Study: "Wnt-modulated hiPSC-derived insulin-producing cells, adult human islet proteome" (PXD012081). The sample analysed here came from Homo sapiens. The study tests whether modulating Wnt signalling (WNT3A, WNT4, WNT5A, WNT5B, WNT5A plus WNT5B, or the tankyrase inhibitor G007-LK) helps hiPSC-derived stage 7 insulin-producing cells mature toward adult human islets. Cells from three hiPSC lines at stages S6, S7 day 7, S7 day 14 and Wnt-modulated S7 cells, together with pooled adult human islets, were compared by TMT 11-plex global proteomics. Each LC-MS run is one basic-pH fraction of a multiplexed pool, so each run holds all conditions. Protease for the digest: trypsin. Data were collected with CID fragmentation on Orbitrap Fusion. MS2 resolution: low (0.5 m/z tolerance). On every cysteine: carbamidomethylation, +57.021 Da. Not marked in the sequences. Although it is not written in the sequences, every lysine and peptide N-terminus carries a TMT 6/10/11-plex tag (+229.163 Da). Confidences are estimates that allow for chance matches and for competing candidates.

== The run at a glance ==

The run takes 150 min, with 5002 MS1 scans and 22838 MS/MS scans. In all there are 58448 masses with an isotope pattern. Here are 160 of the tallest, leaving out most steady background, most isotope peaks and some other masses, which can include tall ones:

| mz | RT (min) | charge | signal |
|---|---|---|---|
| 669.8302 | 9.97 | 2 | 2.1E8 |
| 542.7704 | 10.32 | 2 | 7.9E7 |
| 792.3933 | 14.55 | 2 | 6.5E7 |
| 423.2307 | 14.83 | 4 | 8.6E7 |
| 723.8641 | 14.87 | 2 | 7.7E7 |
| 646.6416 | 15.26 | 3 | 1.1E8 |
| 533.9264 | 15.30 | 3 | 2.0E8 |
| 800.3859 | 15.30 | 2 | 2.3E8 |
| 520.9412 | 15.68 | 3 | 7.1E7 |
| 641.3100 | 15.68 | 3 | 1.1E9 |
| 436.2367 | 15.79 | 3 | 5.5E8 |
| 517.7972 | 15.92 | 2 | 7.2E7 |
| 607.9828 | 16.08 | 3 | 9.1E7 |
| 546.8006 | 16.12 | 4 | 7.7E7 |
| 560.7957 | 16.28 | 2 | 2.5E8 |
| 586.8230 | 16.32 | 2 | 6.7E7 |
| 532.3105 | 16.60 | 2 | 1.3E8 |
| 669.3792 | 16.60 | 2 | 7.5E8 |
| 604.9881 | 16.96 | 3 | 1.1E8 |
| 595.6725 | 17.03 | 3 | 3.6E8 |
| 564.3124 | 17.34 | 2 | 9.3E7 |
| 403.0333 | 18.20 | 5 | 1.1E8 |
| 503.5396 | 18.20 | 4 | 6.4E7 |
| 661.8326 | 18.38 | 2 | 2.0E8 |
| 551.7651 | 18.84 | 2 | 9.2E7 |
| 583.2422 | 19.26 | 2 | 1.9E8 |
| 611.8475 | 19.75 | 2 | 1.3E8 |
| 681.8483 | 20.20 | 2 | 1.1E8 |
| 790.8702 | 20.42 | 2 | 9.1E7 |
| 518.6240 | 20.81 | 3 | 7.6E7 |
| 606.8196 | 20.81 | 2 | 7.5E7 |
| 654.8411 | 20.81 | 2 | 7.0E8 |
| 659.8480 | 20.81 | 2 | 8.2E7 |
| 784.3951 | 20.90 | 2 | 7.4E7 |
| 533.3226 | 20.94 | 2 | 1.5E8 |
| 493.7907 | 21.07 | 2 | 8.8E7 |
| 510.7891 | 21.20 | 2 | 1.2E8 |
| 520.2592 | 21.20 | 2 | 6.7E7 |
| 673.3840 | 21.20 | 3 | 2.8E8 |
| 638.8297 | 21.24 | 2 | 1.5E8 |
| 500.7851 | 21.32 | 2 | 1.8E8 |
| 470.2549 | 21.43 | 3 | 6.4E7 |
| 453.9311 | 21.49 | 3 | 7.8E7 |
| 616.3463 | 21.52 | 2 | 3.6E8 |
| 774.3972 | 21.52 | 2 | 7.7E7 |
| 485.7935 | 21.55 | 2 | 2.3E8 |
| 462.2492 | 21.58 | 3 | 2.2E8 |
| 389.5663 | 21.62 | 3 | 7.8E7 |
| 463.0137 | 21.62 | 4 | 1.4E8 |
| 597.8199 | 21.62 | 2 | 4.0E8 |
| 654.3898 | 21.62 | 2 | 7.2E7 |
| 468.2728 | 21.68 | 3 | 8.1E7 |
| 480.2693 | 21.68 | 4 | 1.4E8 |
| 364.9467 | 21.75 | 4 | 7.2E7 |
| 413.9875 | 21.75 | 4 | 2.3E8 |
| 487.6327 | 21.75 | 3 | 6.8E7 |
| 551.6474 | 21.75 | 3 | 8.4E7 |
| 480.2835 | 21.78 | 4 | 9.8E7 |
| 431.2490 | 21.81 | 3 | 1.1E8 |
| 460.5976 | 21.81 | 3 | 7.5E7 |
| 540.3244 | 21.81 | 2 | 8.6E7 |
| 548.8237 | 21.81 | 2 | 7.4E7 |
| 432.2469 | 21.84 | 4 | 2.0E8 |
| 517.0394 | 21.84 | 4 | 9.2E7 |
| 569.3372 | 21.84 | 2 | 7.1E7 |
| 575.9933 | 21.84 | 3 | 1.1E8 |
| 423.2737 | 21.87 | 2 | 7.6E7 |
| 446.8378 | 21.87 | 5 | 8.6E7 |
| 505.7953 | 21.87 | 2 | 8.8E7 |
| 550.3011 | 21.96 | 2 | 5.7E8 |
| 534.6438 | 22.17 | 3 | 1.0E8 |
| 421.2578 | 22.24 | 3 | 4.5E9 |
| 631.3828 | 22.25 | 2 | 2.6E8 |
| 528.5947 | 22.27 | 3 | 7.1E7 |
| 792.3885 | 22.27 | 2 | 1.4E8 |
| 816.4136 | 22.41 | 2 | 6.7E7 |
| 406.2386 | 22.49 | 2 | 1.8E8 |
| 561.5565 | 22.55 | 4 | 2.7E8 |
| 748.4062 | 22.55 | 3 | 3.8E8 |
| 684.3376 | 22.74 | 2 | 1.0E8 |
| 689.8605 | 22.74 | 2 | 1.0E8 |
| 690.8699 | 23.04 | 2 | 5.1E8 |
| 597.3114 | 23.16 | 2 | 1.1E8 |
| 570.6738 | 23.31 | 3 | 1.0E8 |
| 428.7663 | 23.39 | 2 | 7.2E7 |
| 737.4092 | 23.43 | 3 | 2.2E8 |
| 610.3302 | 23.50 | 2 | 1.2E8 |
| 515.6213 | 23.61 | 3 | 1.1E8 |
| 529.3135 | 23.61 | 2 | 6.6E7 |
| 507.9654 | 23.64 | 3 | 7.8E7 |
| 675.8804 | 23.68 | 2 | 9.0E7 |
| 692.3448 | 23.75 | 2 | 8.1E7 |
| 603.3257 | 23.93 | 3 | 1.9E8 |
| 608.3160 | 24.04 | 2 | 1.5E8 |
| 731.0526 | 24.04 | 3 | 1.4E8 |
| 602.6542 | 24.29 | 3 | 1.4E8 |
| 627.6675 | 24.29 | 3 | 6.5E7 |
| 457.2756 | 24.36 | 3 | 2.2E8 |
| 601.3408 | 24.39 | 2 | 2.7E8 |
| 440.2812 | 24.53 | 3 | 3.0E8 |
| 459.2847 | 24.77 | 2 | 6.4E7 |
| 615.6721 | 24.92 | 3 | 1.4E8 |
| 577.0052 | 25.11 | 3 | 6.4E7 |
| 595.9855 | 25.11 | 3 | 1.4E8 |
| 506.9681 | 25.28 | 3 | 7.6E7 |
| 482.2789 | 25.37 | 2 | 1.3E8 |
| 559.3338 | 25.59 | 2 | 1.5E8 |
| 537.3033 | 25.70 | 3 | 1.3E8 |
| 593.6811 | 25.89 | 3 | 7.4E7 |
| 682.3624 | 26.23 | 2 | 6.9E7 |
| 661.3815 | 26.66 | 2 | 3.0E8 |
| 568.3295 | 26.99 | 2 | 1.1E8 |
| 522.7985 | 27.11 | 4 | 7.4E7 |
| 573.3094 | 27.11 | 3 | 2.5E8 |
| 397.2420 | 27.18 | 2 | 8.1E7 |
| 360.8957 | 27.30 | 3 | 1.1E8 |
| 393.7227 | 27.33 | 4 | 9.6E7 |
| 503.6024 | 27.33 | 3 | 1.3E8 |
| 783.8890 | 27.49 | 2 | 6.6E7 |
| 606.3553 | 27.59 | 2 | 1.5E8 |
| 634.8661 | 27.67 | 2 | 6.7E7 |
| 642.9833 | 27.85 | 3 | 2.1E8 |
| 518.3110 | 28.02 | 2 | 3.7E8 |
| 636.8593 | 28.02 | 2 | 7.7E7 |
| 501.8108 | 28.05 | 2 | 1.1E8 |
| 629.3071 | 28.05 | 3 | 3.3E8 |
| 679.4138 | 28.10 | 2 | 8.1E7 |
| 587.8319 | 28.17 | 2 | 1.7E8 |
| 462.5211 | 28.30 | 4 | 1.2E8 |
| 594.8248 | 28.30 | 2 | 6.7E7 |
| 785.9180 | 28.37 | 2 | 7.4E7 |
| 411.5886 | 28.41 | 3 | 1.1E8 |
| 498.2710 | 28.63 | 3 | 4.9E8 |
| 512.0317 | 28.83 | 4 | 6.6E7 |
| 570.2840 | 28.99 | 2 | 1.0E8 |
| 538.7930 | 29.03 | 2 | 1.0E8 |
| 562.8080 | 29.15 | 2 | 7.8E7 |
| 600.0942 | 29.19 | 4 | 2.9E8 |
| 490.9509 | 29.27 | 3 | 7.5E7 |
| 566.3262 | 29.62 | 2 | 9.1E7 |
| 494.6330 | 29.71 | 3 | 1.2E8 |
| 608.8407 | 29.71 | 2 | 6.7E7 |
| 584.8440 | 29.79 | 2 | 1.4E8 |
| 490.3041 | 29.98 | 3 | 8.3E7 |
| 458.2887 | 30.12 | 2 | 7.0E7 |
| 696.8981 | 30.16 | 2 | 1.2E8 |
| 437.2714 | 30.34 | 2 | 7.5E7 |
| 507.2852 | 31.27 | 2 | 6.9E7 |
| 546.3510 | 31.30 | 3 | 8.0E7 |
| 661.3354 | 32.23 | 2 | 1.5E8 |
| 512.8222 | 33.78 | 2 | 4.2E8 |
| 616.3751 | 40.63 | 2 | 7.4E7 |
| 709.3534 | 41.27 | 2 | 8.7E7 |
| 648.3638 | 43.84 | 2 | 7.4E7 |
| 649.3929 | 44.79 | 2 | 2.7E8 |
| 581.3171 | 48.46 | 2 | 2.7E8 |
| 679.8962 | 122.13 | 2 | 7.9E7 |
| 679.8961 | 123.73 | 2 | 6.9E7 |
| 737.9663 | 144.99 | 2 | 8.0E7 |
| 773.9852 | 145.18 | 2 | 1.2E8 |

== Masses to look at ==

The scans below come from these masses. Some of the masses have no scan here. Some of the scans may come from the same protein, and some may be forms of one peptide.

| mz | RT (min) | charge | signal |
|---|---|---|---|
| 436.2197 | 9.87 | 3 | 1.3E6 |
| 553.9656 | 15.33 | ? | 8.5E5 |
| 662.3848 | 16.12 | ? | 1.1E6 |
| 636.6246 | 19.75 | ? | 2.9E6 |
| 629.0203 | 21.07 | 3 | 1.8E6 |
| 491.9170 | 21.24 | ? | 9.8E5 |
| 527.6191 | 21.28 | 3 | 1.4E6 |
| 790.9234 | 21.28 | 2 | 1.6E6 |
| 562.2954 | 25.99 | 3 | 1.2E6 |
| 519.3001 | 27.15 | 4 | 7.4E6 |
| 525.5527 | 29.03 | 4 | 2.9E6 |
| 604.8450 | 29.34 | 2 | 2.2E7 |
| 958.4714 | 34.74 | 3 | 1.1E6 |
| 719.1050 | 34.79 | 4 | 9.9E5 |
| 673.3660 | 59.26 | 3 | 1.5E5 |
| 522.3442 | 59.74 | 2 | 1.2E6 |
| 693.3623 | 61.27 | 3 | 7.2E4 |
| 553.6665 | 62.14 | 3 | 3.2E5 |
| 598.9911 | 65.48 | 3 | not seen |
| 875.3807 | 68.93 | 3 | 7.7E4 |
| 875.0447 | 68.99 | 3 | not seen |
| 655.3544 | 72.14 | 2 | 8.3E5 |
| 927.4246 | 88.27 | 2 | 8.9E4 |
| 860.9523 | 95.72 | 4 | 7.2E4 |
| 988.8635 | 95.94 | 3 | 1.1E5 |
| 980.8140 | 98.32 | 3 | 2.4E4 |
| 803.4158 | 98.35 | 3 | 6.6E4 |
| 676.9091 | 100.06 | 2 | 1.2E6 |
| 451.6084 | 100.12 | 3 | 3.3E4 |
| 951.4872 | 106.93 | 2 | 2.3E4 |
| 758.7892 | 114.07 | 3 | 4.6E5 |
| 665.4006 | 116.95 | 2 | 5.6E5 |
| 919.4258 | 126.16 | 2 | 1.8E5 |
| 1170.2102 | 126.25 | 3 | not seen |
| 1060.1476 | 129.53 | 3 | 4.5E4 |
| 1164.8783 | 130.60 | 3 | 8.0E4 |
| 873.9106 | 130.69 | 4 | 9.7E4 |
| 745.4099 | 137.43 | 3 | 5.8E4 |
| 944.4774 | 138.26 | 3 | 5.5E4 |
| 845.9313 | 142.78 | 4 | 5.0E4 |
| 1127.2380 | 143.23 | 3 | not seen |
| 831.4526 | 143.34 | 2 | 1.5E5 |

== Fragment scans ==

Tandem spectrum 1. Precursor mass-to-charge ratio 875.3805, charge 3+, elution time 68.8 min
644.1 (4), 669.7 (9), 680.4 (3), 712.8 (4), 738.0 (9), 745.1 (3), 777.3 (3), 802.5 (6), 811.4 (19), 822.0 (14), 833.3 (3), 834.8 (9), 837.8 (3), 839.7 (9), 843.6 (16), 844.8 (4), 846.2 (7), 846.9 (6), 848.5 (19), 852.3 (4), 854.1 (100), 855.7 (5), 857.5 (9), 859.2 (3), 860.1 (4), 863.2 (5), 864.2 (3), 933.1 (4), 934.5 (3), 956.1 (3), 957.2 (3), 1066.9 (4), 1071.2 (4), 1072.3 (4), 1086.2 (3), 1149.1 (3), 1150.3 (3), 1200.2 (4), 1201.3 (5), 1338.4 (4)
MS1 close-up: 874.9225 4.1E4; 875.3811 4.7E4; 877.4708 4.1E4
Rank 1: M[Oxidation]DYYDSEHHEDFEFISGTR at M+1
Match confidence: almost certain, 99%
Other contenders: none in contention
Ions assigned: {"b11 2+": 834.8, "y12 2+": 738.0, "y11 2+": 669.7, "y9": 1071.2, "b5": 933.1, "y10": 1200.2, "y8": 956.1, "b7": 1149.1}

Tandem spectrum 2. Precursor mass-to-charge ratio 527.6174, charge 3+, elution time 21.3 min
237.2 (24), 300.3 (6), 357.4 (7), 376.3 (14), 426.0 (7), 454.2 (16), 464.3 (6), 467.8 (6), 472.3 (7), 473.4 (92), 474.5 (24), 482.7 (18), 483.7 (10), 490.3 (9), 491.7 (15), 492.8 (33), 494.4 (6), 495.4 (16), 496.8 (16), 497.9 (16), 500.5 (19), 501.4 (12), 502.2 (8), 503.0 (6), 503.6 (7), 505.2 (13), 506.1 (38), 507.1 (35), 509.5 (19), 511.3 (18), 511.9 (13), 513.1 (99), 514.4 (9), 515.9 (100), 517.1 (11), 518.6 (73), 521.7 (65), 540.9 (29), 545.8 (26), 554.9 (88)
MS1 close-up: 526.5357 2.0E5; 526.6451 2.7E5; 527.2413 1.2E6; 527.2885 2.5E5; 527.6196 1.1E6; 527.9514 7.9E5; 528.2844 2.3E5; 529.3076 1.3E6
Rank 1: TGLSM[Oxidation]DGGGSPK
Match confidence: highly likely, 90%
Other contenders: none in contention
Ions assigned: {"y2": 473.4, "b10 2+": 554.9, "precursor-H2O 3+": 521.7, "y9 2+": 540.9, "y2 iso1": 474.5, "b8 2+": 482.7, "b9 2+": 511.3, "b7 2+": 454.2, "y1": 376.3, "b6 2+": 426.0}

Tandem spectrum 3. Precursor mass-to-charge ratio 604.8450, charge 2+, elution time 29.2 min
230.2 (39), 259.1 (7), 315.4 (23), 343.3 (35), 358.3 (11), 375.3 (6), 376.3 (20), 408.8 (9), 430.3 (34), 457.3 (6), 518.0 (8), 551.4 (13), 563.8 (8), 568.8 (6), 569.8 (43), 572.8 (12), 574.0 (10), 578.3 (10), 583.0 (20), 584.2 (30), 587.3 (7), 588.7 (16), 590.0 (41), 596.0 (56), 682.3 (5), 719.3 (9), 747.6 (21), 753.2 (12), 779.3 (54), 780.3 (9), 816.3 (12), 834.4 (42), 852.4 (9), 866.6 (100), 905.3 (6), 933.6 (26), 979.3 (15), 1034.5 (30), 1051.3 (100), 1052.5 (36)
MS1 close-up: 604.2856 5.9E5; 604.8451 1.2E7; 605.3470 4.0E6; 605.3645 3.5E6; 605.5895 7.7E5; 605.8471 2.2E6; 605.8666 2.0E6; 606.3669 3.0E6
Rank 1: ISPGYSVTR
Match confidence: almost certain, 99%
Other contenders: none in contention
Ions assigned: {"y8": 866.6, "precursor-H2O 2+": 596.0, "y7": 779.3, "b6": 834.4, "b1": 343.3, "b2": 430.3, "b8": 1034.5, "b4": 584.2, "b7": 933.6, "a1": 315.4, "b5": 747.6, "b6-H2O": 816.3, "y3-NH3": 358.3, "y7 iso1": 780.3, "y2-NH3": 259.1, "y3": 375.3, "y6": 682.3}

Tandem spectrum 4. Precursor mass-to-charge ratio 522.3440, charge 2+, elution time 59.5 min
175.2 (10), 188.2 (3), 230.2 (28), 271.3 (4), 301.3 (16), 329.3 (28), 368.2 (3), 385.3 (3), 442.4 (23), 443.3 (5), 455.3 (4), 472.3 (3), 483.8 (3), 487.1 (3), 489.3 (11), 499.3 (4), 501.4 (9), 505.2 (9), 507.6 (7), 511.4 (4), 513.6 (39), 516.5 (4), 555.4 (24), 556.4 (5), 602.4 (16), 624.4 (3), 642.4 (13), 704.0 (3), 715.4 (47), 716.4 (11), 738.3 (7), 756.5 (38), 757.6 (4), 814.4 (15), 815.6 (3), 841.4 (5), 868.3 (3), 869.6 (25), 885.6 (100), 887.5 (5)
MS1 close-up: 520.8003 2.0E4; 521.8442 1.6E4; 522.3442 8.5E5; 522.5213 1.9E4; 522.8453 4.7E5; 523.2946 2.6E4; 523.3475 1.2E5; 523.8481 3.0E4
Rank 1: VLISNLR
Match confidence: almost certain, 99%
Other contenders: none in contention
Ions assigned: {"y6": 715.4, "precursor-H2O 2+": 513.6, "b5": 756.5, "b1": 329.3, "b6": 869.6, "b3": 555.4, "b2": 442.4, "y5": 602.4, "a1": 301.3, "b4": 642.4, "y6 iso1": 716.4, "y4": 489.3, "y1": 175.2, "b3 iso1": 556.4, "b2 iso1": 443.3, "b5 iso1": 757.6, "b4-H2O": 624.4, "y4-NH3": 472.3, "y3-NH3": 385.3}

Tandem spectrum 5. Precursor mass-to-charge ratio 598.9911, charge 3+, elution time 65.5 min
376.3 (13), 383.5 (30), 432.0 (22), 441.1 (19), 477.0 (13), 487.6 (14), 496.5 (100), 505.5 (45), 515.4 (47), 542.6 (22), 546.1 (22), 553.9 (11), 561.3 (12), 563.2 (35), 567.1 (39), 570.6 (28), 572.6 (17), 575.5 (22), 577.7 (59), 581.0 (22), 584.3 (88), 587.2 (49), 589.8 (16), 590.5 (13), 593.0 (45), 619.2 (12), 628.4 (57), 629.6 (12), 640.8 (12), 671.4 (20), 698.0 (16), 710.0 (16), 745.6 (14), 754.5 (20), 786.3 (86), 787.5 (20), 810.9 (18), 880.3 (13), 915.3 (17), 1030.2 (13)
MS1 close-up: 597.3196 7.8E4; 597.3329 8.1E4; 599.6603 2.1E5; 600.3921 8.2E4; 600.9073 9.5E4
Rank 1: VNVEDEN[Deamidated]HINIIR
Match confidence: almost certain, 98%
Other contenders: none in contention
Ions assigned: {"b8 2+": 584.3, "b5": 786.3, "y5": 628.4, "y4": 515.4, "y8 2+": 505.5, "precursor-H2O 3+": 593.0, "y9 2+": 563.2, "y6 2+": 383.5, "b8-H2O 2+": 575.5, "b11 2+": 754.5, "b5 iso1": 787.5, "b4": 671.4, "y7 2+": 441.1, "b12 2+": 810.9, "b6": 915.3, "b10 2+": 698.0, "b11-H2O 2+": 745.6, "b9 2+": 640.8, "y5 iso1": 629.6}

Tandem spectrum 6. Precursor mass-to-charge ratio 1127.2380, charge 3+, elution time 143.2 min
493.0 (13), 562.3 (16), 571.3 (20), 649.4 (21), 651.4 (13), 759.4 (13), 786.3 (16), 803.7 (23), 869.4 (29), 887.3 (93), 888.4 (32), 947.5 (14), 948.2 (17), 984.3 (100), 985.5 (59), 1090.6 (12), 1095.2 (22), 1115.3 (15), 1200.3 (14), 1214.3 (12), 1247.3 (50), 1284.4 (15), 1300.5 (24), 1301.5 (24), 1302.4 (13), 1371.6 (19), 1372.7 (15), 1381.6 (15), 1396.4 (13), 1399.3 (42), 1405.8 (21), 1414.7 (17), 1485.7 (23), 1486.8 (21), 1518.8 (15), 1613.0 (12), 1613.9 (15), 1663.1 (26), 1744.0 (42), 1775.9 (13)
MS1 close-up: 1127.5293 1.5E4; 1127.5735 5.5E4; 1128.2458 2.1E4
Rank 1: DLLSTQPSETLASSDSFASTQPTHSWK
Match confidence: almost certain, 99%
Other contenders: none in contention
Ions assigned: {"y6 or b7": 984.3, "y5": 887.3, "y21 2+ or b22 2+": 1247.3, "y5 iso1": 888.4, "b6-H2O or y5-H2O": 869.4, "y9": 1300.5, "y12 2+": 803.7, "b12": 1485.7, "y3": 649.4, "b12 iso1": 1486.8, "b3": 571.3, "y10": 1371.6, "y15 2+": 948.2, "b11": 1414.7, "y4": 786.3, "y2": 562.3, "y10 iso1": 1372.7, "y11": 1518.8, "b10-NH3": 1284.4, "b9": 1200.3, "y6 2+ or b7 2+": 493.0, "b5": 759.4, "y18 2+": 1090.6}

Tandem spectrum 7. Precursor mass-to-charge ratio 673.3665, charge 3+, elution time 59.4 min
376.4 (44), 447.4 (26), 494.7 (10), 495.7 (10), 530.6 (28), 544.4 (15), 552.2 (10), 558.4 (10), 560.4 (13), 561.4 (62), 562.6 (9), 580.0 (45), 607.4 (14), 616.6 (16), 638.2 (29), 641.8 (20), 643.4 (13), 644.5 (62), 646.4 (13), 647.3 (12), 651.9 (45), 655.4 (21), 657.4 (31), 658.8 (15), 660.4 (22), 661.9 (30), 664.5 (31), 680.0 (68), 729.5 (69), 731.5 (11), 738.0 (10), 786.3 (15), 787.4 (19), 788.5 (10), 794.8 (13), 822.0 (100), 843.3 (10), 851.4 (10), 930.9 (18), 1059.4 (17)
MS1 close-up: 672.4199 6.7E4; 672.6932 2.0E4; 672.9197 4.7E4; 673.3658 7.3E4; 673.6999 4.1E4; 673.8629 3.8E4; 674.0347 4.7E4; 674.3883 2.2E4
Rank 1: LQDSEEQVEAVNAK
Match confidence: almost certain, 99%
Other contenders: none in contention
Ions assigned: {"b13 2+": 822.0, "b11 2+": 729.5, "b10 2+": 680.0, "y3": 561.4, "b9 2+": 644.5, "b8 2+": 580.0, "y1": 376.4, "b7 2+": 530.6, "y2": 447.4, "y4": 660.4, "b4-H2O": 655.4, "b7": 1059.4, "y8 2+ or y3-NH3": 544.4, "b12 2+": 786.3, "y5": 731.5, "a3": 558.4, "y3 iso1": 562.6}

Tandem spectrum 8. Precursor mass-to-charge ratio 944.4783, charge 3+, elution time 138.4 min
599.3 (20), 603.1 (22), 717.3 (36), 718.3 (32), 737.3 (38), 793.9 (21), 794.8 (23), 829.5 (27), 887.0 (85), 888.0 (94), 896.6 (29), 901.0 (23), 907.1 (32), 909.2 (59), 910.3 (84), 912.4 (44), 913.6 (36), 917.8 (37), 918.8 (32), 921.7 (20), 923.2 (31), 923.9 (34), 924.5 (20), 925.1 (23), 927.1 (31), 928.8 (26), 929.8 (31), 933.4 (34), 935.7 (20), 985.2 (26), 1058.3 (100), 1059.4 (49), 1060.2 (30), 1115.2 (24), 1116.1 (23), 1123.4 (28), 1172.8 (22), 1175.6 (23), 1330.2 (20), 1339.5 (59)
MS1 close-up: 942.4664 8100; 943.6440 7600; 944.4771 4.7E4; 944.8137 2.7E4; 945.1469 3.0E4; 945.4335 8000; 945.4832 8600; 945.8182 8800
Rank 1: EEDRIIPGGIYNADLNDEWVQR
Match confidence: highly likely, 90%
Other contenders: none in contention
Ions assigned: {"b17 2+": 1058.3, "b14 2+": 887.0, "b11 2+": 737.3, "y5": 717.3, "y16 2+": 923.9, "b13 2+": 829.5, "y19 2+": 1115.2, "b3": 603.1, "y20 2+": 1172.8, "b12 2+": 793.9, "b9 2+": 599.3}

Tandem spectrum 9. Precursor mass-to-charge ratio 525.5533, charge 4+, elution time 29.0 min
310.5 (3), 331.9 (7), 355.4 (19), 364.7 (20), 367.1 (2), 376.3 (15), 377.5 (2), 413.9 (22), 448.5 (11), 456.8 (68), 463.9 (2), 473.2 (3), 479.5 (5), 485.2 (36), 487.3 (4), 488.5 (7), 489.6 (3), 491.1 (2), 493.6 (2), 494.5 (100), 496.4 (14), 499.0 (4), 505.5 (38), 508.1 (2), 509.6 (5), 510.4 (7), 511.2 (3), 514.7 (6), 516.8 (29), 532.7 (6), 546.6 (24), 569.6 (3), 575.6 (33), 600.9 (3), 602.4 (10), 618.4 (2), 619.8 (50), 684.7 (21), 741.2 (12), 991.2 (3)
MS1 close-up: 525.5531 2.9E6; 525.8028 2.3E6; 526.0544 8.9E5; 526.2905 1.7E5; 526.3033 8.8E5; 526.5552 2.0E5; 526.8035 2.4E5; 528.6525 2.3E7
Rank 1: HGKNPVM[Oxidation]ELNEK
Match confidence: almost certain, 99%
Other contenders: none in contention
Ions assigned: {"b9 3+": 494.5, "b8 3+": 456.8, "b7 2+ or y3": 619.8, "y2": 505.5, "b11 3+": 575.6, "b6 2+": 546.6, "b7 3+": 413.9, "b8 2+": 684.7, "b6 3+": 364.7, "y1": 376.3, "b9 2+": 741.2, "b4 2+": 448.5, "y3-NH3": 602.4, "y3 2+": 310.5, "y1 iso1": 377.5}

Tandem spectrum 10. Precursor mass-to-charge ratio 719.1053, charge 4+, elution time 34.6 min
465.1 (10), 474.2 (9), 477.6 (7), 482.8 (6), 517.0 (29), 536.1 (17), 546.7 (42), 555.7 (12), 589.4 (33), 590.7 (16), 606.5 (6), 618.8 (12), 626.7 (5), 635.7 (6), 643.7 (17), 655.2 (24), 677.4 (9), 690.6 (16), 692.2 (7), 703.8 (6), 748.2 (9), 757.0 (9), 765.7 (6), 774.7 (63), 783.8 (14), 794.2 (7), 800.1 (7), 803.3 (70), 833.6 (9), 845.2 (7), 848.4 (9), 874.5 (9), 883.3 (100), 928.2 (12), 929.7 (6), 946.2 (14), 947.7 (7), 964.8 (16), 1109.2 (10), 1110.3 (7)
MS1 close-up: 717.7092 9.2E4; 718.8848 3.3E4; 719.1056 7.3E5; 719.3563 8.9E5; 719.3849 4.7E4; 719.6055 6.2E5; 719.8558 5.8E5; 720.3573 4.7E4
Rank 1: NPCDETYCGPAAESEKETK
Match confidence: almost certain, 99%
Other contenders: none in contention
Ions assigned: {"y12 2+": 883.3, "y11 2+": 803.3, "y10 2+": 774.7, "y5 2+": 546.7, "y12 3+ or y3-NH3": 589.4, "y13 3+": 643.7, "y13 2+": 964.8, "y8 2+": 690.6, "b12 2+": 783.8, "b6": 946.2, "y14 3+": 677.4, "b11 2+": 748.2, "b5": 845.2, "y11-H2O 2+": 794.2, "y3": 606.5}

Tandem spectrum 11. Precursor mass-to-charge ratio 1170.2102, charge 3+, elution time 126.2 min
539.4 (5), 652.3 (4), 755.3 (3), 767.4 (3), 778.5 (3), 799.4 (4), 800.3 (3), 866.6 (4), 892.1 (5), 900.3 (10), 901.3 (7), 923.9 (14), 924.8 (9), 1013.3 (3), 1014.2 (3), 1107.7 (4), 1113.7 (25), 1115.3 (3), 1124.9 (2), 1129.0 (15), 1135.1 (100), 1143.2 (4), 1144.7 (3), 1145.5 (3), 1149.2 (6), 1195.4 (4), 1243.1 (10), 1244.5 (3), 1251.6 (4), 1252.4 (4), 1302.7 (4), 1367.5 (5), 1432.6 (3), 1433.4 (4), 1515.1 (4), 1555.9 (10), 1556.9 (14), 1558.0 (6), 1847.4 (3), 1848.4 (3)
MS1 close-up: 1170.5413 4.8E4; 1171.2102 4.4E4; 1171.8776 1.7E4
Rank 1: LGHM[Oxidation]ACM[Dioxidation]VENECEDPSQETITFLYK
Match confidence: less likely, 30%
Other contenders: none in contention
Ions assigned: {"y5 or y13 2+": 900.3, "y11": 1555.9, "y2": 539.4, "y4": 799.4, "y3": 652.3, "y11 2+": 778.5, "b5": 755.3, "y4 iso1": 800.3}

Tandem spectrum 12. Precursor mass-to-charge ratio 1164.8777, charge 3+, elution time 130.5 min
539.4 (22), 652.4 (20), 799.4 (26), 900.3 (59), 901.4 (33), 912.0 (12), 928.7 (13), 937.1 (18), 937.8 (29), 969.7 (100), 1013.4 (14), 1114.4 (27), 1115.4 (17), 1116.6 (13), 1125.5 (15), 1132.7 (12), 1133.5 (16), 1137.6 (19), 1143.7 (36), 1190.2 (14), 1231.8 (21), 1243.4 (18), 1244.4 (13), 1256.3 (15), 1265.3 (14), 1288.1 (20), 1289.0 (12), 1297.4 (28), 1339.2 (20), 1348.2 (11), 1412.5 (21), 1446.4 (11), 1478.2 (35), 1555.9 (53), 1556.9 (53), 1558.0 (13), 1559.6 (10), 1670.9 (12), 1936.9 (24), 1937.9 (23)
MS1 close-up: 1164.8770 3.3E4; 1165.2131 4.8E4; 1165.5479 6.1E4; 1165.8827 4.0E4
Rank 1: LGHM[Oxidation]ACM[Oxidation]VENECEDPSQETITFLYK
Match confidence: highly likely, 90%
Other contenders: none in contention
Ions assigned: {"b14 2+": 969.7, "y13 2+ or y5": 900.3, "y11": 1555.9, "y11 iso1": 1556.9, "b8-H2O": 1143.7, "b20 2+": 1297.4, "y7": 1114.4, "y4": 799.4, "y2": 539.4, "b22-NH3 2+ or b22-H2O 2+": 1412.5, "y3": 652.4, "b20-H2O 2+": 1288.1, "y7 iso1": 1115.4, "a8": 1133.5, "b17 2+": 1125.5, "b18 2+": 1190.2, "y6": 1013.4, "y12": 1670.9, "b13 2+": 912.0, "b24 2+": 1559.6}

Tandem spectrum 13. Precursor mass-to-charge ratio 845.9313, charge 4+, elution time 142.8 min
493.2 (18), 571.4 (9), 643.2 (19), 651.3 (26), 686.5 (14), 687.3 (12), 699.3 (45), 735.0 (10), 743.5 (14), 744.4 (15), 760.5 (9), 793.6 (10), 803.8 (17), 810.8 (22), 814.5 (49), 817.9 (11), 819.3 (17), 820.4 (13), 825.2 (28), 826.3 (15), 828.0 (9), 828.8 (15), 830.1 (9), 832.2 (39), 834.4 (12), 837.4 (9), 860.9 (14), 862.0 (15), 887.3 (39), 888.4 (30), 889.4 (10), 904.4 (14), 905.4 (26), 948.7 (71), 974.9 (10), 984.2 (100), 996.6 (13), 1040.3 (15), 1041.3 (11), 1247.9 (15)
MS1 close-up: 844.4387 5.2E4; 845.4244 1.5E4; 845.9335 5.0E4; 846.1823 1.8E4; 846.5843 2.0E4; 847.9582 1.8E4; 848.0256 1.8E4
Rank 1: DLLSTQPSETLASSDSFASTQPTHSWK at M+1
Match confidence: more likely than not, 65%
Other contenders: DLLSTQPSETLASSDSFASTQ[Deamidated]PTHSWK (less likely, 15%)
The extra dalton could be deamidation or an isotope peak.
Ions assigned, assuming the first: {"y6 or b7": 984.2, "y5 or b6": 887.3, "b18 2+ or y17 2+": 1040.3, "y13 2+": 860.9, "y14 2+": 904.4}

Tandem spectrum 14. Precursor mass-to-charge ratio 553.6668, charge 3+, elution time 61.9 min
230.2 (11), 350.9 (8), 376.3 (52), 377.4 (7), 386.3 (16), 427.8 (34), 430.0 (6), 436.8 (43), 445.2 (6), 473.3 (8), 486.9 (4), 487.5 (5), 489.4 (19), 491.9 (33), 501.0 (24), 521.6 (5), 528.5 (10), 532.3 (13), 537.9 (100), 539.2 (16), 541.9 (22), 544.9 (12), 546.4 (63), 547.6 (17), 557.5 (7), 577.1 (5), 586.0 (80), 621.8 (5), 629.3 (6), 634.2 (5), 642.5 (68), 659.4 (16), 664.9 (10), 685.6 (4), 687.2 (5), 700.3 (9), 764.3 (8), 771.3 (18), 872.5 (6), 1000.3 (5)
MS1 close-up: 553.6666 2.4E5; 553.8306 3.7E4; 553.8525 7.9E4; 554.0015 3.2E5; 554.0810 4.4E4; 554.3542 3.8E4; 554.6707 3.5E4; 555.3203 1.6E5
Rank 1: AQEAAATQLGLK
Match confidence: almost certain, 99%
Other contenders: none in contention
Ions assigned: {"b10 2+": 586.0, "b11 2+": 642.5, "y3": 546.4, "y1": 376.3, "b7 2+": 436.8, "b7-H2O 2+": 427.8, "b8-H2O 2+": 491.9, "b8 2+": 501.0, "y2": 489.4, "b6": 771.3, "y4": 659.4, "b6 2+": 386.3, "y3-H2O": 528.5, "b5": 700.3, "b9 2+": 557.5, "b4": 629.3, "b7": 872.5, "y6 2+": 445.2}

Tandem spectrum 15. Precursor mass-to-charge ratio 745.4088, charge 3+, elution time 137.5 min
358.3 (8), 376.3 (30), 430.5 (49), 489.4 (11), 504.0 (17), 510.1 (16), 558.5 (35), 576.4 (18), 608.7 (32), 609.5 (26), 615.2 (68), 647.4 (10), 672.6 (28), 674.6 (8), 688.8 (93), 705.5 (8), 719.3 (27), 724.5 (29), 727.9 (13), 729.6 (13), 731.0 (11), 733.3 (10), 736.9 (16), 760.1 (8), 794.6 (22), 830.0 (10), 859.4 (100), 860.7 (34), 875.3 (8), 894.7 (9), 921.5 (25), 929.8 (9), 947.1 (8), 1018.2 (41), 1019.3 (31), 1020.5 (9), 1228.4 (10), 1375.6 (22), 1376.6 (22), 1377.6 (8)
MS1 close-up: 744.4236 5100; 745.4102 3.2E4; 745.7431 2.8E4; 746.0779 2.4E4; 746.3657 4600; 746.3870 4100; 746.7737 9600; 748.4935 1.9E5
Rank 1: LAQM[Oxidation]EEAPLFPGESIK
Match confidence: almost certain, 99%
Other contenders: none in contention
Ions assigned: {"y6": 859.4, "b10 2+": 688.8, "b9 2+": 615.2, "y6 2+": 430.5, "b7": 1018.2, "b8 2+": 558.5, "y9 2+": 608.7, "b7 iso1": 1019.3, "y1": 376.3, "b10": 1375.6, "b10 iso1": 1376.6, "y3": 576.4, "y7 2+": 504.0, "b11 2+": 736.9, "b11-H2O 2+": 727.9, "y2": 489.4, "b9": 1228.4, "b13 2+": 830.0, "b15 2+": 929.8, "y1-H2O": 358.3, "y4": 705.5}

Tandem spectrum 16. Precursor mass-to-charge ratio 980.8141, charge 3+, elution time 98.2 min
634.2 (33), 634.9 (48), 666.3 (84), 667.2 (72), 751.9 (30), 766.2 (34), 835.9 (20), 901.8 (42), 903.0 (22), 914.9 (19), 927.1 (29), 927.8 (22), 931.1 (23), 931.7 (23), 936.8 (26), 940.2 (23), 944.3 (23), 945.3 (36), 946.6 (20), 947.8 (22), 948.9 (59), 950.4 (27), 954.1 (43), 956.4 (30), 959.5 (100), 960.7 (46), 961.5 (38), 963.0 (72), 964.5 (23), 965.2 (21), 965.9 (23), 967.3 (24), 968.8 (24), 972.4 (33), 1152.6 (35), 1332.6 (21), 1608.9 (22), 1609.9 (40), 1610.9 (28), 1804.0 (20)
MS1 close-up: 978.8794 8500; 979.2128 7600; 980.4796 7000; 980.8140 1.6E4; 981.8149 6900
Rank 1: no confident match

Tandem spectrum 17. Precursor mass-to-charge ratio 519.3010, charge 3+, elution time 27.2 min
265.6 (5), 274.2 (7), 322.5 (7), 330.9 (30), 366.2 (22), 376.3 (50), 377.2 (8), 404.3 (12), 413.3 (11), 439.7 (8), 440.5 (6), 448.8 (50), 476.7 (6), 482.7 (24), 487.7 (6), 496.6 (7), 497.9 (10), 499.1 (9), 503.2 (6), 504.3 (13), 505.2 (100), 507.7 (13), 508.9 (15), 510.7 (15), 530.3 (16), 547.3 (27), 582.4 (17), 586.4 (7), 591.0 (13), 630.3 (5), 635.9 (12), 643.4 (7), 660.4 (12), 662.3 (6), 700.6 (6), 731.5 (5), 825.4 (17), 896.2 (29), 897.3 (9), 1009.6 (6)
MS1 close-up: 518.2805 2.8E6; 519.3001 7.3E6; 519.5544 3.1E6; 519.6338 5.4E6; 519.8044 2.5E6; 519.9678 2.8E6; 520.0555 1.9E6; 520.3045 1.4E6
Rank 1: NFGLYVQEK
Match confidence: less likely, 30%
Other contenders: none in contention
Ions assigned: {"y2": 505.2, "y1": 376.3, "b4 2+": 330.9, "b3-H2O": 530.3, "b8 2+": 591.0, "y1 iso1": 377.2, "b4-H2O": 643.4}

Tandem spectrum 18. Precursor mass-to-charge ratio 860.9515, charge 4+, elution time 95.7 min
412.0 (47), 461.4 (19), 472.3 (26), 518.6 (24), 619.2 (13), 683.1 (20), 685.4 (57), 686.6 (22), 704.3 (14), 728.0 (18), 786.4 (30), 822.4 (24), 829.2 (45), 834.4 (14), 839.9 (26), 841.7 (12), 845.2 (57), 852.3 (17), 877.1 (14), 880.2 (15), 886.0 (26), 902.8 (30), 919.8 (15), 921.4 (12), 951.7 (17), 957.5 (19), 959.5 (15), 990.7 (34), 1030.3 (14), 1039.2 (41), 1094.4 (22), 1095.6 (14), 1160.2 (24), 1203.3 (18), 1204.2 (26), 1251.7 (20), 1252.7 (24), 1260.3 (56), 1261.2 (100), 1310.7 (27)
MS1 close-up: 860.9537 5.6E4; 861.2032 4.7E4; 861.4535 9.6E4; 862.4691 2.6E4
Rank 1: LTLQHVNSNQCLDKATEEDSQVPSIR
Match confidence: almost certain, 99%
Other contenders: none in contention
Ions assigned: {"y13 2+": 845.2, "b4": 685.4, "y11 or y20 2+": 1260.3, "b5 2+": 412.0, "y16 2+": 1039.2, "b22 3+": 990.7, "y7": 786.4, "y14 2+": 902.8, "b19 3+": 886.0, "y4": 472.3, "b5": 822.4, "b7 2+": 518.6, "y18 2+": 1160.2, "b4 iso1": 686.6, "b10 2+": 683.1, "y20-H2O 2+": 1251.7, "b6 2+": 461.4, "b15 3+": 728.0, "y22 3+": 919.8, "y15 2+": 959.5, "b14 3+": 704.3, "y9 or y16-H2O 2+": 1030.3, "b13 2+": 877.1, "b6": 921.4}

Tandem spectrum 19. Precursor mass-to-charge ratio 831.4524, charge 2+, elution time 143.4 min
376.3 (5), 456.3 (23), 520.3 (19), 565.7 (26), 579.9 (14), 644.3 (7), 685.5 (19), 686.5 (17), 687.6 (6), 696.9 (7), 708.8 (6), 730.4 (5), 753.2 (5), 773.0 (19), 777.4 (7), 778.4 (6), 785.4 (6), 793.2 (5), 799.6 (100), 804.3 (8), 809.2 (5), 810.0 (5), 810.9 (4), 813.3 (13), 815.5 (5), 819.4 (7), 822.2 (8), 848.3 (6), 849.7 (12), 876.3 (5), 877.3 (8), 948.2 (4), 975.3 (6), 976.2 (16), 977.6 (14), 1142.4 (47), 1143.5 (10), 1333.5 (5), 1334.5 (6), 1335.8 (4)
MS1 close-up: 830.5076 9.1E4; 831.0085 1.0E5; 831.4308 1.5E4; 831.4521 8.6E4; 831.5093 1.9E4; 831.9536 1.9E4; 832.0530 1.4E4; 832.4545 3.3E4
Rank 1: VLLEELTDPTM[Oxidation]R
Match confidence: highly likely, 90%
Other contenders: none in contention
Ions assigned: {"b8": 1142.4, "y4": 520.3, "b5": 813.3, "b8 iso1": 1143.5, "a5": 785.4, "y11": 1333.5}

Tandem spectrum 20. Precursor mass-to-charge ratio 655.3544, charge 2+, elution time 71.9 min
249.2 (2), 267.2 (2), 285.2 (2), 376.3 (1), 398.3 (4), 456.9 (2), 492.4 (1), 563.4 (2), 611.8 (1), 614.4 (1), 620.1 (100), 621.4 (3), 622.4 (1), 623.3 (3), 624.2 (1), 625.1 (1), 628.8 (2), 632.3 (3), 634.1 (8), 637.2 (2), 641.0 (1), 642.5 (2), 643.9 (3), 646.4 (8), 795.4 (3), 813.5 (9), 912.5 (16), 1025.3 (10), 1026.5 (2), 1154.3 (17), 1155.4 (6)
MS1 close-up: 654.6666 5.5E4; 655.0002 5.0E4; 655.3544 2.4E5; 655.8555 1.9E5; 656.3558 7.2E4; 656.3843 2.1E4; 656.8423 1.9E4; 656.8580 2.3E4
Rank 1: YVASYVLEH
Match confidence: almost certain, 99%
Other contenders: none in contention
Ions assigned: {"b8": 1154.3, "b6": 912.5, "b7": 1025.3, "b5": 813.5, "precursor-H2O 2+": 646.4, "b8 iso1": 1155.4, "y3": 398.3, "b5-H2O": 795.4, "b4-H2O": 632.3, "y2-H2O": 267.2, "y5-H2O": 642.5, "y2": 285.2}

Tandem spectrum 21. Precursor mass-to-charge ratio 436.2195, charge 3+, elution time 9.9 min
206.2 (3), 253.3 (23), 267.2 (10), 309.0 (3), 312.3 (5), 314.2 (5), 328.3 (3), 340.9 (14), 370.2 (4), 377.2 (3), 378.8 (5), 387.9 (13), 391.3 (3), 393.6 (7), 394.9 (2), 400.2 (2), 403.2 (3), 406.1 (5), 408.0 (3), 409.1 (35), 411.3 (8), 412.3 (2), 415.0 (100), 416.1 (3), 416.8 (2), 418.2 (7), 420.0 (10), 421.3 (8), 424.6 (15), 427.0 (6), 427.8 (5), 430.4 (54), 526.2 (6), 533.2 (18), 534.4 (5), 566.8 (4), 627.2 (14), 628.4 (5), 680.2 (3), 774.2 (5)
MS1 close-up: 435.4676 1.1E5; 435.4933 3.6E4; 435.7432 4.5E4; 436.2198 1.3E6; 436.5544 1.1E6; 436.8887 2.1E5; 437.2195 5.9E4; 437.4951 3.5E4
Rank 1: M[Oxidation]GVM[Oxidation]TDVHR
Match confidence: almost certain, 99%
Other contenders: none in contention
Ions assigned: {"precursor-H2O 3+": 430.4, "b3": 533.2, "y5": 627.2, "b4 2+": 340.9, "y6 2+": 387.9, "b3 2+": 267.2, "y3": 411.3, "y4": 526.2, "y6": 774.2, "y5 iso1": 628.4, "y2": 312.3, "b3 iso1": 534.4, "y5 2+": 314.2, "b8 2+": 566.8, "b5 2+": 391.3, "b1": 377.2, "b4": 680.2, "y3 iso1": 412.3}

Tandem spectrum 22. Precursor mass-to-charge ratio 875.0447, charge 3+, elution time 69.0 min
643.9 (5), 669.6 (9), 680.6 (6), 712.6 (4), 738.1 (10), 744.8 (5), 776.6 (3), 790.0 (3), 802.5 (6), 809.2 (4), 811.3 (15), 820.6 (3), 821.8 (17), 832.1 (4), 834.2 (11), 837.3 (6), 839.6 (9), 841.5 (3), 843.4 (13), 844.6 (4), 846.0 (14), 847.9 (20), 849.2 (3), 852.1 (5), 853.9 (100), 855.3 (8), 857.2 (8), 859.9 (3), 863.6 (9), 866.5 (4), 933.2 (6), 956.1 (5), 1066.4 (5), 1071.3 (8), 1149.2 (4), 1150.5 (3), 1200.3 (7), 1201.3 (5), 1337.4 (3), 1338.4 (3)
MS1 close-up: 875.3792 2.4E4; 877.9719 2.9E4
Rank 1: M[Oxidation]DYYDSEHHEDFEFISGTR
Match confidence: almost certain, 99%
Other contenders: none in contention
Ions assigned: {"y14 2+": 846.0, "b11 2+": 834.2, "y12 2+": 738.1, "y11 2+": 669.6, "y9": 1071.3, "y10": 1200.3, "b5": 933.2, "y17 2+": 1066.4, "y10 iso1": 1201.3, "b7": 1149.2, "y7": 809.2, "y11": 1337.4, "b10 2+": 776.6}

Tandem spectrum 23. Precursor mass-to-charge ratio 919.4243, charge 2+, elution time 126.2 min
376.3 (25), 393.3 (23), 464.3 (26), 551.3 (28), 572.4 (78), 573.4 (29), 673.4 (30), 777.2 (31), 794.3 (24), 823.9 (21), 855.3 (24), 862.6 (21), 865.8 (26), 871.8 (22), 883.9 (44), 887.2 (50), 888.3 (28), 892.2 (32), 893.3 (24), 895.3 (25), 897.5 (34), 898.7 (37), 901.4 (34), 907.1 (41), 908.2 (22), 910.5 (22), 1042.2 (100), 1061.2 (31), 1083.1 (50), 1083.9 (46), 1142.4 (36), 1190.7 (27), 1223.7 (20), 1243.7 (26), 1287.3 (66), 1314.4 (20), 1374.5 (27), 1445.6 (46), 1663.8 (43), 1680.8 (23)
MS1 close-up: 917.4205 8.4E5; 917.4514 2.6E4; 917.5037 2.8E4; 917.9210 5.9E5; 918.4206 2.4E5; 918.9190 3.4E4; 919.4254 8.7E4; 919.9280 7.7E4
Rank 1: YASPEMCFVFSDR
Match confidence: almost certain, 99%
Other contenders: none in contention
Ions assigned: {"y10": 1287.3, "y12": 1445.6, "b12": 1663.8, "y8": 1061.2, "b5": 777.2, "b3": 551.3, "y11": 1374.5, "y9": 1190.7, "b2": 464.3, "b1": 393.3, "precursor-H2O 2+": 910.5, "b9": 1314.4}

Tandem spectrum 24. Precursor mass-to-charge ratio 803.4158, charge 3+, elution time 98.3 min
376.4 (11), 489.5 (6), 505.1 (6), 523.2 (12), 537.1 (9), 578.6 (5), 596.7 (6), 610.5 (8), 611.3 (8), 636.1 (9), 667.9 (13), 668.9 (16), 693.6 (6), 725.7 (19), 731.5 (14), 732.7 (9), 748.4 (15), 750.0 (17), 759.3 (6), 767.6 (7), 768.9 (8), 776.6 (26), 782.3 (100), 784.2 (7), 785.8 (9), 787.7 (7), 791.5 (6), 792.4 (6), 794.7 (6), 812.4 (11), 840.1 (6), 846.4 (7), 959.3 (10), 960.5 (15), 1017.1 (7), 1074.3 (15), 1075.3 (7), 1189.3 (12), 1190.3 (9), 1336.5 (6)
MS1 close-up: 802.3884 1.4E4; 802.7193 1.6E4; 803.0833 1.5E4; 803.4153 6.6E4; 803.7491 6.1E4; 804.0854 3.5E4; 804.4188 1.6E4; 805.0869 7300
Rank 1: M[Oxidation]ALNHPYFN[Deamidated]DLDNQIK
Match confidence: highly likely, 90%
Other contenders: none in contention
Ions assigned: {"b11 2+": 782.3, "b10 2+": 725.7, "y9 2+": 668.9, "y7": 1074.3, "b14 2+": 960.5, "y4": 731.5, "b9 2+": 667.9, "y8": 1189.3, "b5": 812.4, "y1": 376.4, "y6": 959.3, "b7 2+": 537.1, "y8 iso1": 1190.3, "b8 2+": 610.5, "y5": 846.4, "y7 iso1": 1075.3, "a5": 784.2, "y9": 1336.5, "y2": 489.5, "y12 3+": 578.6}

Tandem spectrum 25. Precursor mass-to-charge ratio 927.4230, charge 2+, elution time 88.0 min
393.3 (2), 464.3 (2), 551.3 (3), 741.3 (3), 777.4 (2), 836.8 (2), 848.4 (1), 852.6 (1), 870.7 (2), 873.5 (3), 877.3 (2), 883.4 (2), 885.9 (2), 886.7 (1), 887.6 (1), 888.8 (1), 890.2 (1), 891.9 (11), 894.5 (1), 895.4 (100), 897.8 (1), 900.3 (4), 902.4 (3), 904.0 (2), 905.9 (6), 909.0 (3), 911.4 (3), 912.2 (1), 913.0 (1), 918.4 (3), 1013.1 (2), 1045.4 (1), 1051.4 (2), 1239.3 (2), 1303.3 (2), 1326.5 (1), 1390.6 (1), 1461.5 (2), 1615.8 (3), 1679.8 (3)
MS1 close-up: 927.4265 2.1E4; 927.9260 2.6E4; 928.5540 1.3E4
Relative to scan 23, this peptide measures about 16.00 Da heavier. Shared peaks include that scan's b2, b3 and b5. Moved by the same mass: scan 23's b12 to 1679.8.
Rank 1: YASPEM[Oxidation]CFVFSDR
Match confidence: highly likely, 90%
Other contenders: none in contention
Ions assigned: {"precursor-H2O 2+": 918.4, "b12": 1679.8, "b3": 551.3, "b5": 777.4, "b2": 464.3}

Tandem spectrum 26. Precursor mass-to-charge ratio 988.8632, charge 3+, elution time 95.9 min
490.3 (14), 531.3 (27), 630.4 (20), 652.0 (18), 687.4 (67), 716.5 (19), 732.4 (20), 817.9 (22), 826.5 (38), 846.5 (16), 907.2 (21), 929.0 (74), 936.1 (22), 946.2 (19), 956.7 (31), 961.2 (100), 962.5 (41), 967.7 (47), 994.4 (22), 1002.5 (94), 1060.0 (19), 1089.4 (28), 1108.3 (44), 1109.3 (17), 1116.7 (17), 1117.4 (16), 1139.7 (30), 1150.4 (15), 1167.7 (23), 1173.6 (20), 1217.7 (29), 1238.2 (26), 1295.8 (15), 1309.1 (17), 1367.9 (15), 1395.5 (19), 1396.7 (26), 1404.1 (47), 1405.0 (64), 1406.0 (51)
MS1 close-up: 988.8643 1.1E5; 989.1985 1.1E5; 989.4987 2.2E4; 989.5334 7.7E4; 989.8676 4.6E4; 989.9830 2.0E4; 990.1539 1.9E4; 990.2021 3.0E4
Rank 1: ATEVSEDFPAQEENVKLENK
Match confidence: almost certain, 99%
Other contenders: none in contention
Ions assigned: {"b7": 961.2, "y13 2+": 1002.5, "y12 2+": 929.0, "b8": 1108.3, "y17 2+": 1217.7, "y5": 1089.4, "b3": 531.3, "b18 2+": 1238.2, "b17 2+": 1173.6, "b4": 630.4, "y4": 732.4, "y14 2+": 1060.0, "y8 2+": 716.5, "y7 2+": 652.0, "b8 iso1": 1109.3, "b16 2+": 1117.4, "b6": 846.5, "y2": 490.3}

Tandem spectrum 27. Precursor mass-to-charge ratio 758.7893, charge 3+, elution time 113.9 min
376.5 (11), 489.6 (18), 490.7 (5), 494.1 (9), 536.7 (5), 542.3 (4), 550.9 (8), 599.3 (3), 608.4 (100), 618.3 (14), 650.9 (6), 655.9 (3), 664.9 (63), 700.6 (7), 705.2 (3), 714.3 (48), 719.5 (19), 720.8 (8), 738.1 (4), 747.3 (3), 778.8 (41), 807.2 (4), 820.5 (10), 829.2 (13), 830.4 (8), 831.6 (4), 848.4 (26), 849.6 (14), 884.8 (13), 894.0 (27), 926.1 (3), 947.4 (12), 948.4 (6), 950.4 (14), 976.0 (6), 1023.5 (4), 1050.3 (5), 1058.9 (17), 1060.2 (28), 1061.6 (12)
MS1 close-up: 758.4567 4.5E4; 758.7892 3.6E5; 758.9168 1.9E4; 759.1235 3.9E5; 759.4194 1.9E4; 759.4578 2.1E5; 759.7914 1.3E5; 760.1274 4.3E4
Rank 1: TKSPNLDLVETEIK
Match confidence: almost certain, 99%
Other contenders: none in contention
Ions assigned: {"b8 2+": 664.9, "b9 2+": 714.3, "b10 2+": 778.8, "b12 2+": 894.0, "y5": 848.4, "y4": 719.5, "y3": 618.3, "b13 2+": 950.4, "b11 2+": 829.2, "y6": 947.4, "y1": 376.5, "b11-NH3 2+ or b11-H2O 2+": 820.5, "b5 2+": 494.1, "y6 iso1": 948.4}

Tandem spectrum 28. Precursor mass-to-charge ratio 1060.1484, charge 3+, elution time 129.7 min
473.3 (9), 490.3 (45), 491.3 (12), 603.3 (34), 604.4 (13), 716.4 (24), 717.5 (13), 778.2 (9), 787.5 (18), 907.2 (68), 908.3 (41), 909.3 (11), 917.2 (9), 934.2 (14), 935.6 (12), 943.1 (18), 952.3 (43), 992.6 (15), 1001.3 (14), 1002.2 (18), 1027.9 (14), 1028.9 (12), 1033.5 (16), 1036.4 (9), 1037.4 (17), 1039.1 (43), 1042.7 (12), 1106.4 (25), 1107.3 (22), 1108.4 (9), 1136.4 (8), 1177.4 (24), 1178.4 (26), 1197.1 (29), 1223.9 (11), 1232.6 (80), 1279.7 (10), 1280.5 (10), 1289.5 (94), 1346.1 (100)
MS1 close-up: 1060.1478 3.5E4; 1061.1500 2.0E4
Rank 1: GSCEDEPM[Oxidation]DSTM[Oxidation]DDAVAGDFALINK
Match confidence: highly likely, 90%
Other contenders: none in contention
Ions assigned: {"b6": 907.2, "y2": 490.3, "b15 2+": 952.3, "b6 iso1": 908.3, "y3": 603.3, "y8": 1106.4, "y4": 716.4, "y9": 1177.4, "y8 iso1": 1107.3, "y5": 787.5, "b16 2+": 1001.3, "b17-H2O 2+": 1027.9, "y4 iso1": 717.5, "y3 iso1": 604.4, "y2 iso1": 491.3, "b22-H2O 2+": 1279.7, "b5": 778.2, "y19 2+": 1136.4}

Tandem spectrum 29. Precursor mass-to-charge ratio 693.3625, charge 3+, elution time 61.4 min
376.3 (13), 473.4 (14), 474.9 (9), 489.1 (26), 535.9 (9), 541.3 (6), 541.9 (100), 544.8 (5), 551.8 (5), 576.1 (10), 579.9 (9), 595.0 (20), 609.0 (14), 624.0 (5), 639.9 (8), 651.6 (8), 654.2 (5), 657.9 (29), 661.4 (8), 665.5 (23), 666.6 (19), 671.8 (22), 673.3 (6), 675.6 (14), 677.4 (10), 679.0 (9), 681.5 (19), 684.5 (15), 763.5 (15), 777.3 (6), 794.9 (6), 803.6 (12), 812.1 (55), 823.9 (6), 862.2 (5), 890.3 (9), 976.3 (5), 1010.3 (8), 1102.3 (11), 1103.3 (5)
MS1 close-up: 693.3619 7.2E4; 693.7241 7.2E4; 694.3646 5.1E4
Rank 1: RGYQLEPDLSEEVSAR
Match confidence: highly likely, 90%
Other contenders: none in contention
Ions assigned: {"b6 2+": 489.1, "b8 2+": 595.0, "y8": 890.3, "b9 2+": 651.6, "b12 2+": 823.9, "y7": 777.3, "y10 2+": 551.8}

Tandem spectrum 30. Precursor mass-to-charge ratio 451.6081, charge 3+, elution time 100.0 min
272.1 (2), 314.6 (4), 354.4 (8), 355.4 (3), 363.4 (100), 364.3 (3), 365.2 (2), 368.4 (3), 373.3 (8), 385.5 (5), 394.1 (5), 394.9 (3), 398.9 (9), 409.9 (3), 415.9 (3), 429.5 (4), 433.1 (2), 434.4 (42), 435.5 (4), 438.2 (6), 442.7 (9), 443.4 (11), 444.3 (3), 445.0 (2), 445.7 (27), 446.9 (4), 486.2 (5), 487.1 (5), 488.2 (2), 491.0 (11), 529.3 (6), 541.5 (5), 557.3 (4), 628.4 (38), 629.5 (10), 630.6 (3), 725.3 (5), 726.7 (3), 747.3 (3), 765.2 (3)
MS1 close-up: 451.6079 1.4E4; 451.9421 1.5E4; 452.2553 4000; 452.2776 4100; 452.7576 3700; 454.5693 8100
Rank 1: DLAVPAALTPR
Match confidence: almost certain, 99%
Other contenders: none in contention
Ions assigned: {"y7 2+ or b5 2+": 363.4, "b7 2+": 434.4, "y6 or b4": 628.4, "precursor-H2O 3+": 445.7, "b8 2+": 491.0, "b6 2+": 398.9, "b5-H2O 2+ or y7-H2O 2+": 354.4, "y3": 373.3, "b3": 529.3, "y4": 486.2, "y5": 557.3, "y2": 272.1}

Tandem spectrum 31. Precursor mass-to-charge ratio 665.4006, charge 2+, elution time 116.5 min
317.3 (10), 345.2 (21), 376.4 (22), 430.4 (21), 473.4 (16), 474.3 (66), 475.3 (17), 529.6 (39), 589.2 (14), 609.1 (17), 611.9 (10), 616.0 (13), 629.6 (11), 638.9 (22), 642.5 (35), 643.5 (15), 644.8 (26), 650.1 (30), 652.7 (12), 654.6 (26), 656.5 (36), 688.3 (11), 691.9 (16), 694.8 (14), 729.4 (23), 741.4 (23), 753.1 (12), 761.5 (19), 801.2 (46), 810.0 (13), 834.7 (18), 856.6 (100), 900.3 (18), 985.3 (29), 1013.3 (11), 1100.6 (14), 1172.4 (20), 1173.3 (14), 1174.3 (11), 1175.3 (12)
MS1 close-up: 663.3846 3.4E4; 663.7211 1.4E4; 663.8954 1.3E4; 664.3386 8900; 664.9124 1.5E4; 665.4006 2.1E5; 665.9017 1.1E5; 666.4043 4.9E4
Rank 1: SLVLVDELGR
Match confidence: almost certain, 99%
Other contenders: none in contention
Ions assigned: {"b6": 856.6, "y4": 474.3, "y7": 801.2, "b3": 529.6, "precursor-H2O 2+": 656.5, "b4": 642.5, "b5": 741.4, "y3": 345.2, "b2": 430.4, "y4 iso1": 475.3, "b4 iso1": 643.5, "y5": 589.2, "y6": 688.3, "b1": 317.3}

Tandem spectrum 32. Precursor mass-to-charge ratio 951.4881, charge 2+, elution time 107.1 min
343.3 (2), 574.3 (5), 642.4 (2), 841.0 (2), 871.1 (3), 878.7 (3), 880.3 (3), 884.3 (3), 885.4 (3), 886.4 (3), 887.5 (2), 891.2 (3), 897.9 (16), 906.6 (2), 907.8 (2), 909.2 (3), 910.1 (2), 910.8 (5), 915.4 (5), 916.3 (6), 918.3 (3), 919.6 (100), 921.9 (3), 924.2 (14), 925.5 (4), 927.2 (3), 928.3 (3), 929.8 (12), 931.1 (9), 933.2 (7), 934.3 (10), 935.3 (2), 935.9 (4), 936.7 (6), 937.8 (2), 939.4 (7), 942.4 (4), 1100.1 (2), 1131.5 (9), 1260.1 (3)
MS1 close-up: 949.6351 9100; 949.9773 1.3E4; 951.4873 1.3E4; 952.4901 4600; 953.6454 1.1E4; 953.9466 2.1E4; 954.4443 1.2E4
Rank 1: IVAETM[Oxidation]NNYLFGER
Match confidence: about even, 60%
Other contenders: none in contention
Ions assigned: {"y7-H2O": 880.3, "b4": 642.4}

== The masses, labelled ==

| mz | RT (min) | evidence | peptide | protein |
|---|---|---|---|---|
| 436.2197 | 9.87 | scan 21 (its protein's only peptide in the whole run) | M[Oxidation]GVM[Oxidation]TDVHR | NSMCE1 (rests on one peptide) |
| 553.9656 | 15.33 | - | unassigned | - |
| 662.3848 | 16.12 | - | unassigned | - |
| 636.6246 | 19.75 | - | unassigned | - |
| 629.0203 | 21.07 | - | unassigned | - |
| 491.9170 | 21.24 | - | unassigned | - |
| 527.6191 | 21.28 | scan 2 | TGLSM[Oxidation]DGGGSPK | FXYD2 |
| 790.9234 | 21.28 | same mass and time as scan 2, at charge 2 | TGLSM[Oxidation]DGGGSPK | FXYD2 |
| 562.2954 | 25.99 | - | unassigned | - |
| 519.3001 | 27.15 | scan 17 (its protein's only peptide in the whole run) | NFGLYVQEK (only a guess) | FSBP, if the peptide is right (rests on one peptide) |
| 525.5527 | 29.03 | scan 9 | HGKNPVM[Oxidation]ELNEK | ILF3 |
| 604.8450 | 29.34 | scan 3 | ISPGYSVTR | - |
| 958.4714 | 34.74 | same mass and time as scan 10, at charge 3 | NPCDETYCGPAAESEKETK | CPB1 |
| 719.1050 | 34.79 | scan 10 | NPCDETYCGPAAESEKETK | CPB1 |
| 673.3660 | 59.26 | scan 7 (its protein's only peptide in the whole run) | LQDSEEQVEAVNAK | MYH3 (rests on one peptide) |
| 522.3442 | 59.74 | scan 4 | VLISNLR | CPB1 |
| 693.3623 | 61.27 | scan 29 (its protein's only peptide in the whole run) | RGYQLEPDLSEEVSAR | SENP2 (rests on one peptide) |
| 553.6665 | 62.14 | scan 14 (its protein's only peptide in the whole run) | AQEAAATQLGLK | PPOX (rests on one peptide) |
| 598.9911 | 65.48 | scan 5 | VNVEDEN[Deamidated]HINIIR | CPB1 |
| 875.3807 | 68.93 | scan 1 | M[Oxidation]DYYDSEHHEDFEFISGTR at M+1 | PAPSS1 |
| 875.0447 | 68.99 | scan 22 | M[Oxidation]DYYDSEHHEDFEFISGTR | PAPSS1 |
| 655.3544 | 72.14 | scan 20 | YVASYVLEH | CPB1 |
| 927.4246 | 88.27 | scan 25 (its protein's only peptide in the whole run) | YASPEM[Oxidation]CFVFSDR | ADSL (rests on one peptide) |
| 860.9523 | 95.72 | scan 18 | LTLQHVNSNQCLDKATEEDSQVPSIR | GALNT1 |
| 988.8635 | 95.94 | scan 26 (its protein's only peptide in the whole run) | ATEVSEDFPAQEENVKLENK | DPY19L3 (rests on one peptide) |
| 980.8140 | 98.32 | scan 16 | unassigned | - |
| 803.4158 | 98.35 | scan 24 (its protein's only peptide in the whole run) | M[Oxidation]ALNHPYFN[Deamidated]DLDNQIK | CDK1 (rests on one peptide) |
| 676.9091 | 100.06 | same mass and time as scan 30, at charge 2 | DLAVPAALTPR | NUP210 |
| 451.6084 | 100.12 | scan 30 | DLAVPAALTPR | NUP210 |
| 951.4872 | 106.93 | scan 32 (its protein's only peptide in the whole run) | IVAETM[Oxidation]NNYLFGER (uncertain) | NIFK, if the peptide is right (rests on one peptide) |
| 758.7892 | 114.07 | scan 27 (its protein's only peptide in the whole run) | TKSPNLDLVETEIK | RAB3GAP2 (rests on one peptide) |
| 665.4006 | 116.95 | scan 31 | SLVLVDELGR | MSH6 |
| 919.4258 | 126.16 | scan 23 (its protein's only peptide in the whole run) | YASPEMCFVFSDR | ADSL (rests on one peptide) |
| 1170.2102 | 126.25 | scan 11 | LGHM[Oxidation]ACM[Dioxidation]VENECEDPSQETITFLYK (only a guess) | MSH6, if the peptide is right |
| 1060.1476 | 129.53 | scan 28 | GSCEDEPM[Oxidation]DSTM[Oxidation]DDAVAGDFALINK | ATE1 |
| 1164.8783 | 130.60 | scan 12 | LGHM[Oxidation]ACM[Oxidation]VENECEDPSQETITFLYK | MSH6 |
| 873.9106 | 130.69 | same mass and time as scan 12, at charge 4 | LGHM[Oxidation]ACM[Oxidation]VENECEDPSQETITFLYK | MSH6 |
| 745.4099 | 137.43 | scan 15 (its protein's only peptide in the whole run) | LAQM[Oxidation]EEAPLFPGESIK | MTMR1 (rests on one peptide) |
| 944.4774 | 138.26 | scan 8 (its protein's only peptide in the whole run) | EEDRIIPGGIYNADLNDEWVQR | CST1 (rests on one peptide) |
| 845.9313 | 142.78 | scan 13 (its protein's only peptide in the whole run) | DLLSTQPSETLASSDSFASTQPTHSWK at M+1 (uncertain) | SMNDC1, if the peptide is right (rests on one peptide) |
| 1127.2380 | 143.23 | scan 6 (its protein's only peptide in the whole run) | DLLSTQPSETLASSDSFASTQPTHSWK | SMNDC1 (rests on one peptide) |
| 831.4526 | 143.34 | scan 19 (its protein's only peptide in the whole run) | VLLEELTDPTM[Oxidation]R | ANKS1A (rests on one peptide) |

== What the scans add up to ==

- Scans 4, 5, 10 and 20: 4 peptides of Carboxypeptidase B (CPB1, P15086). These scans cover residues 30-42, 92-98, 266-284 and 407-415 of its 417 residues.
- Scans 12 and 31: 2 peptides of DNA mismatch repair protein Msh6 (MSH6, P52701). These scans cover residues 1208-1217 and 1264-1288 of its 1360 residues. Scan 11 may belong here too.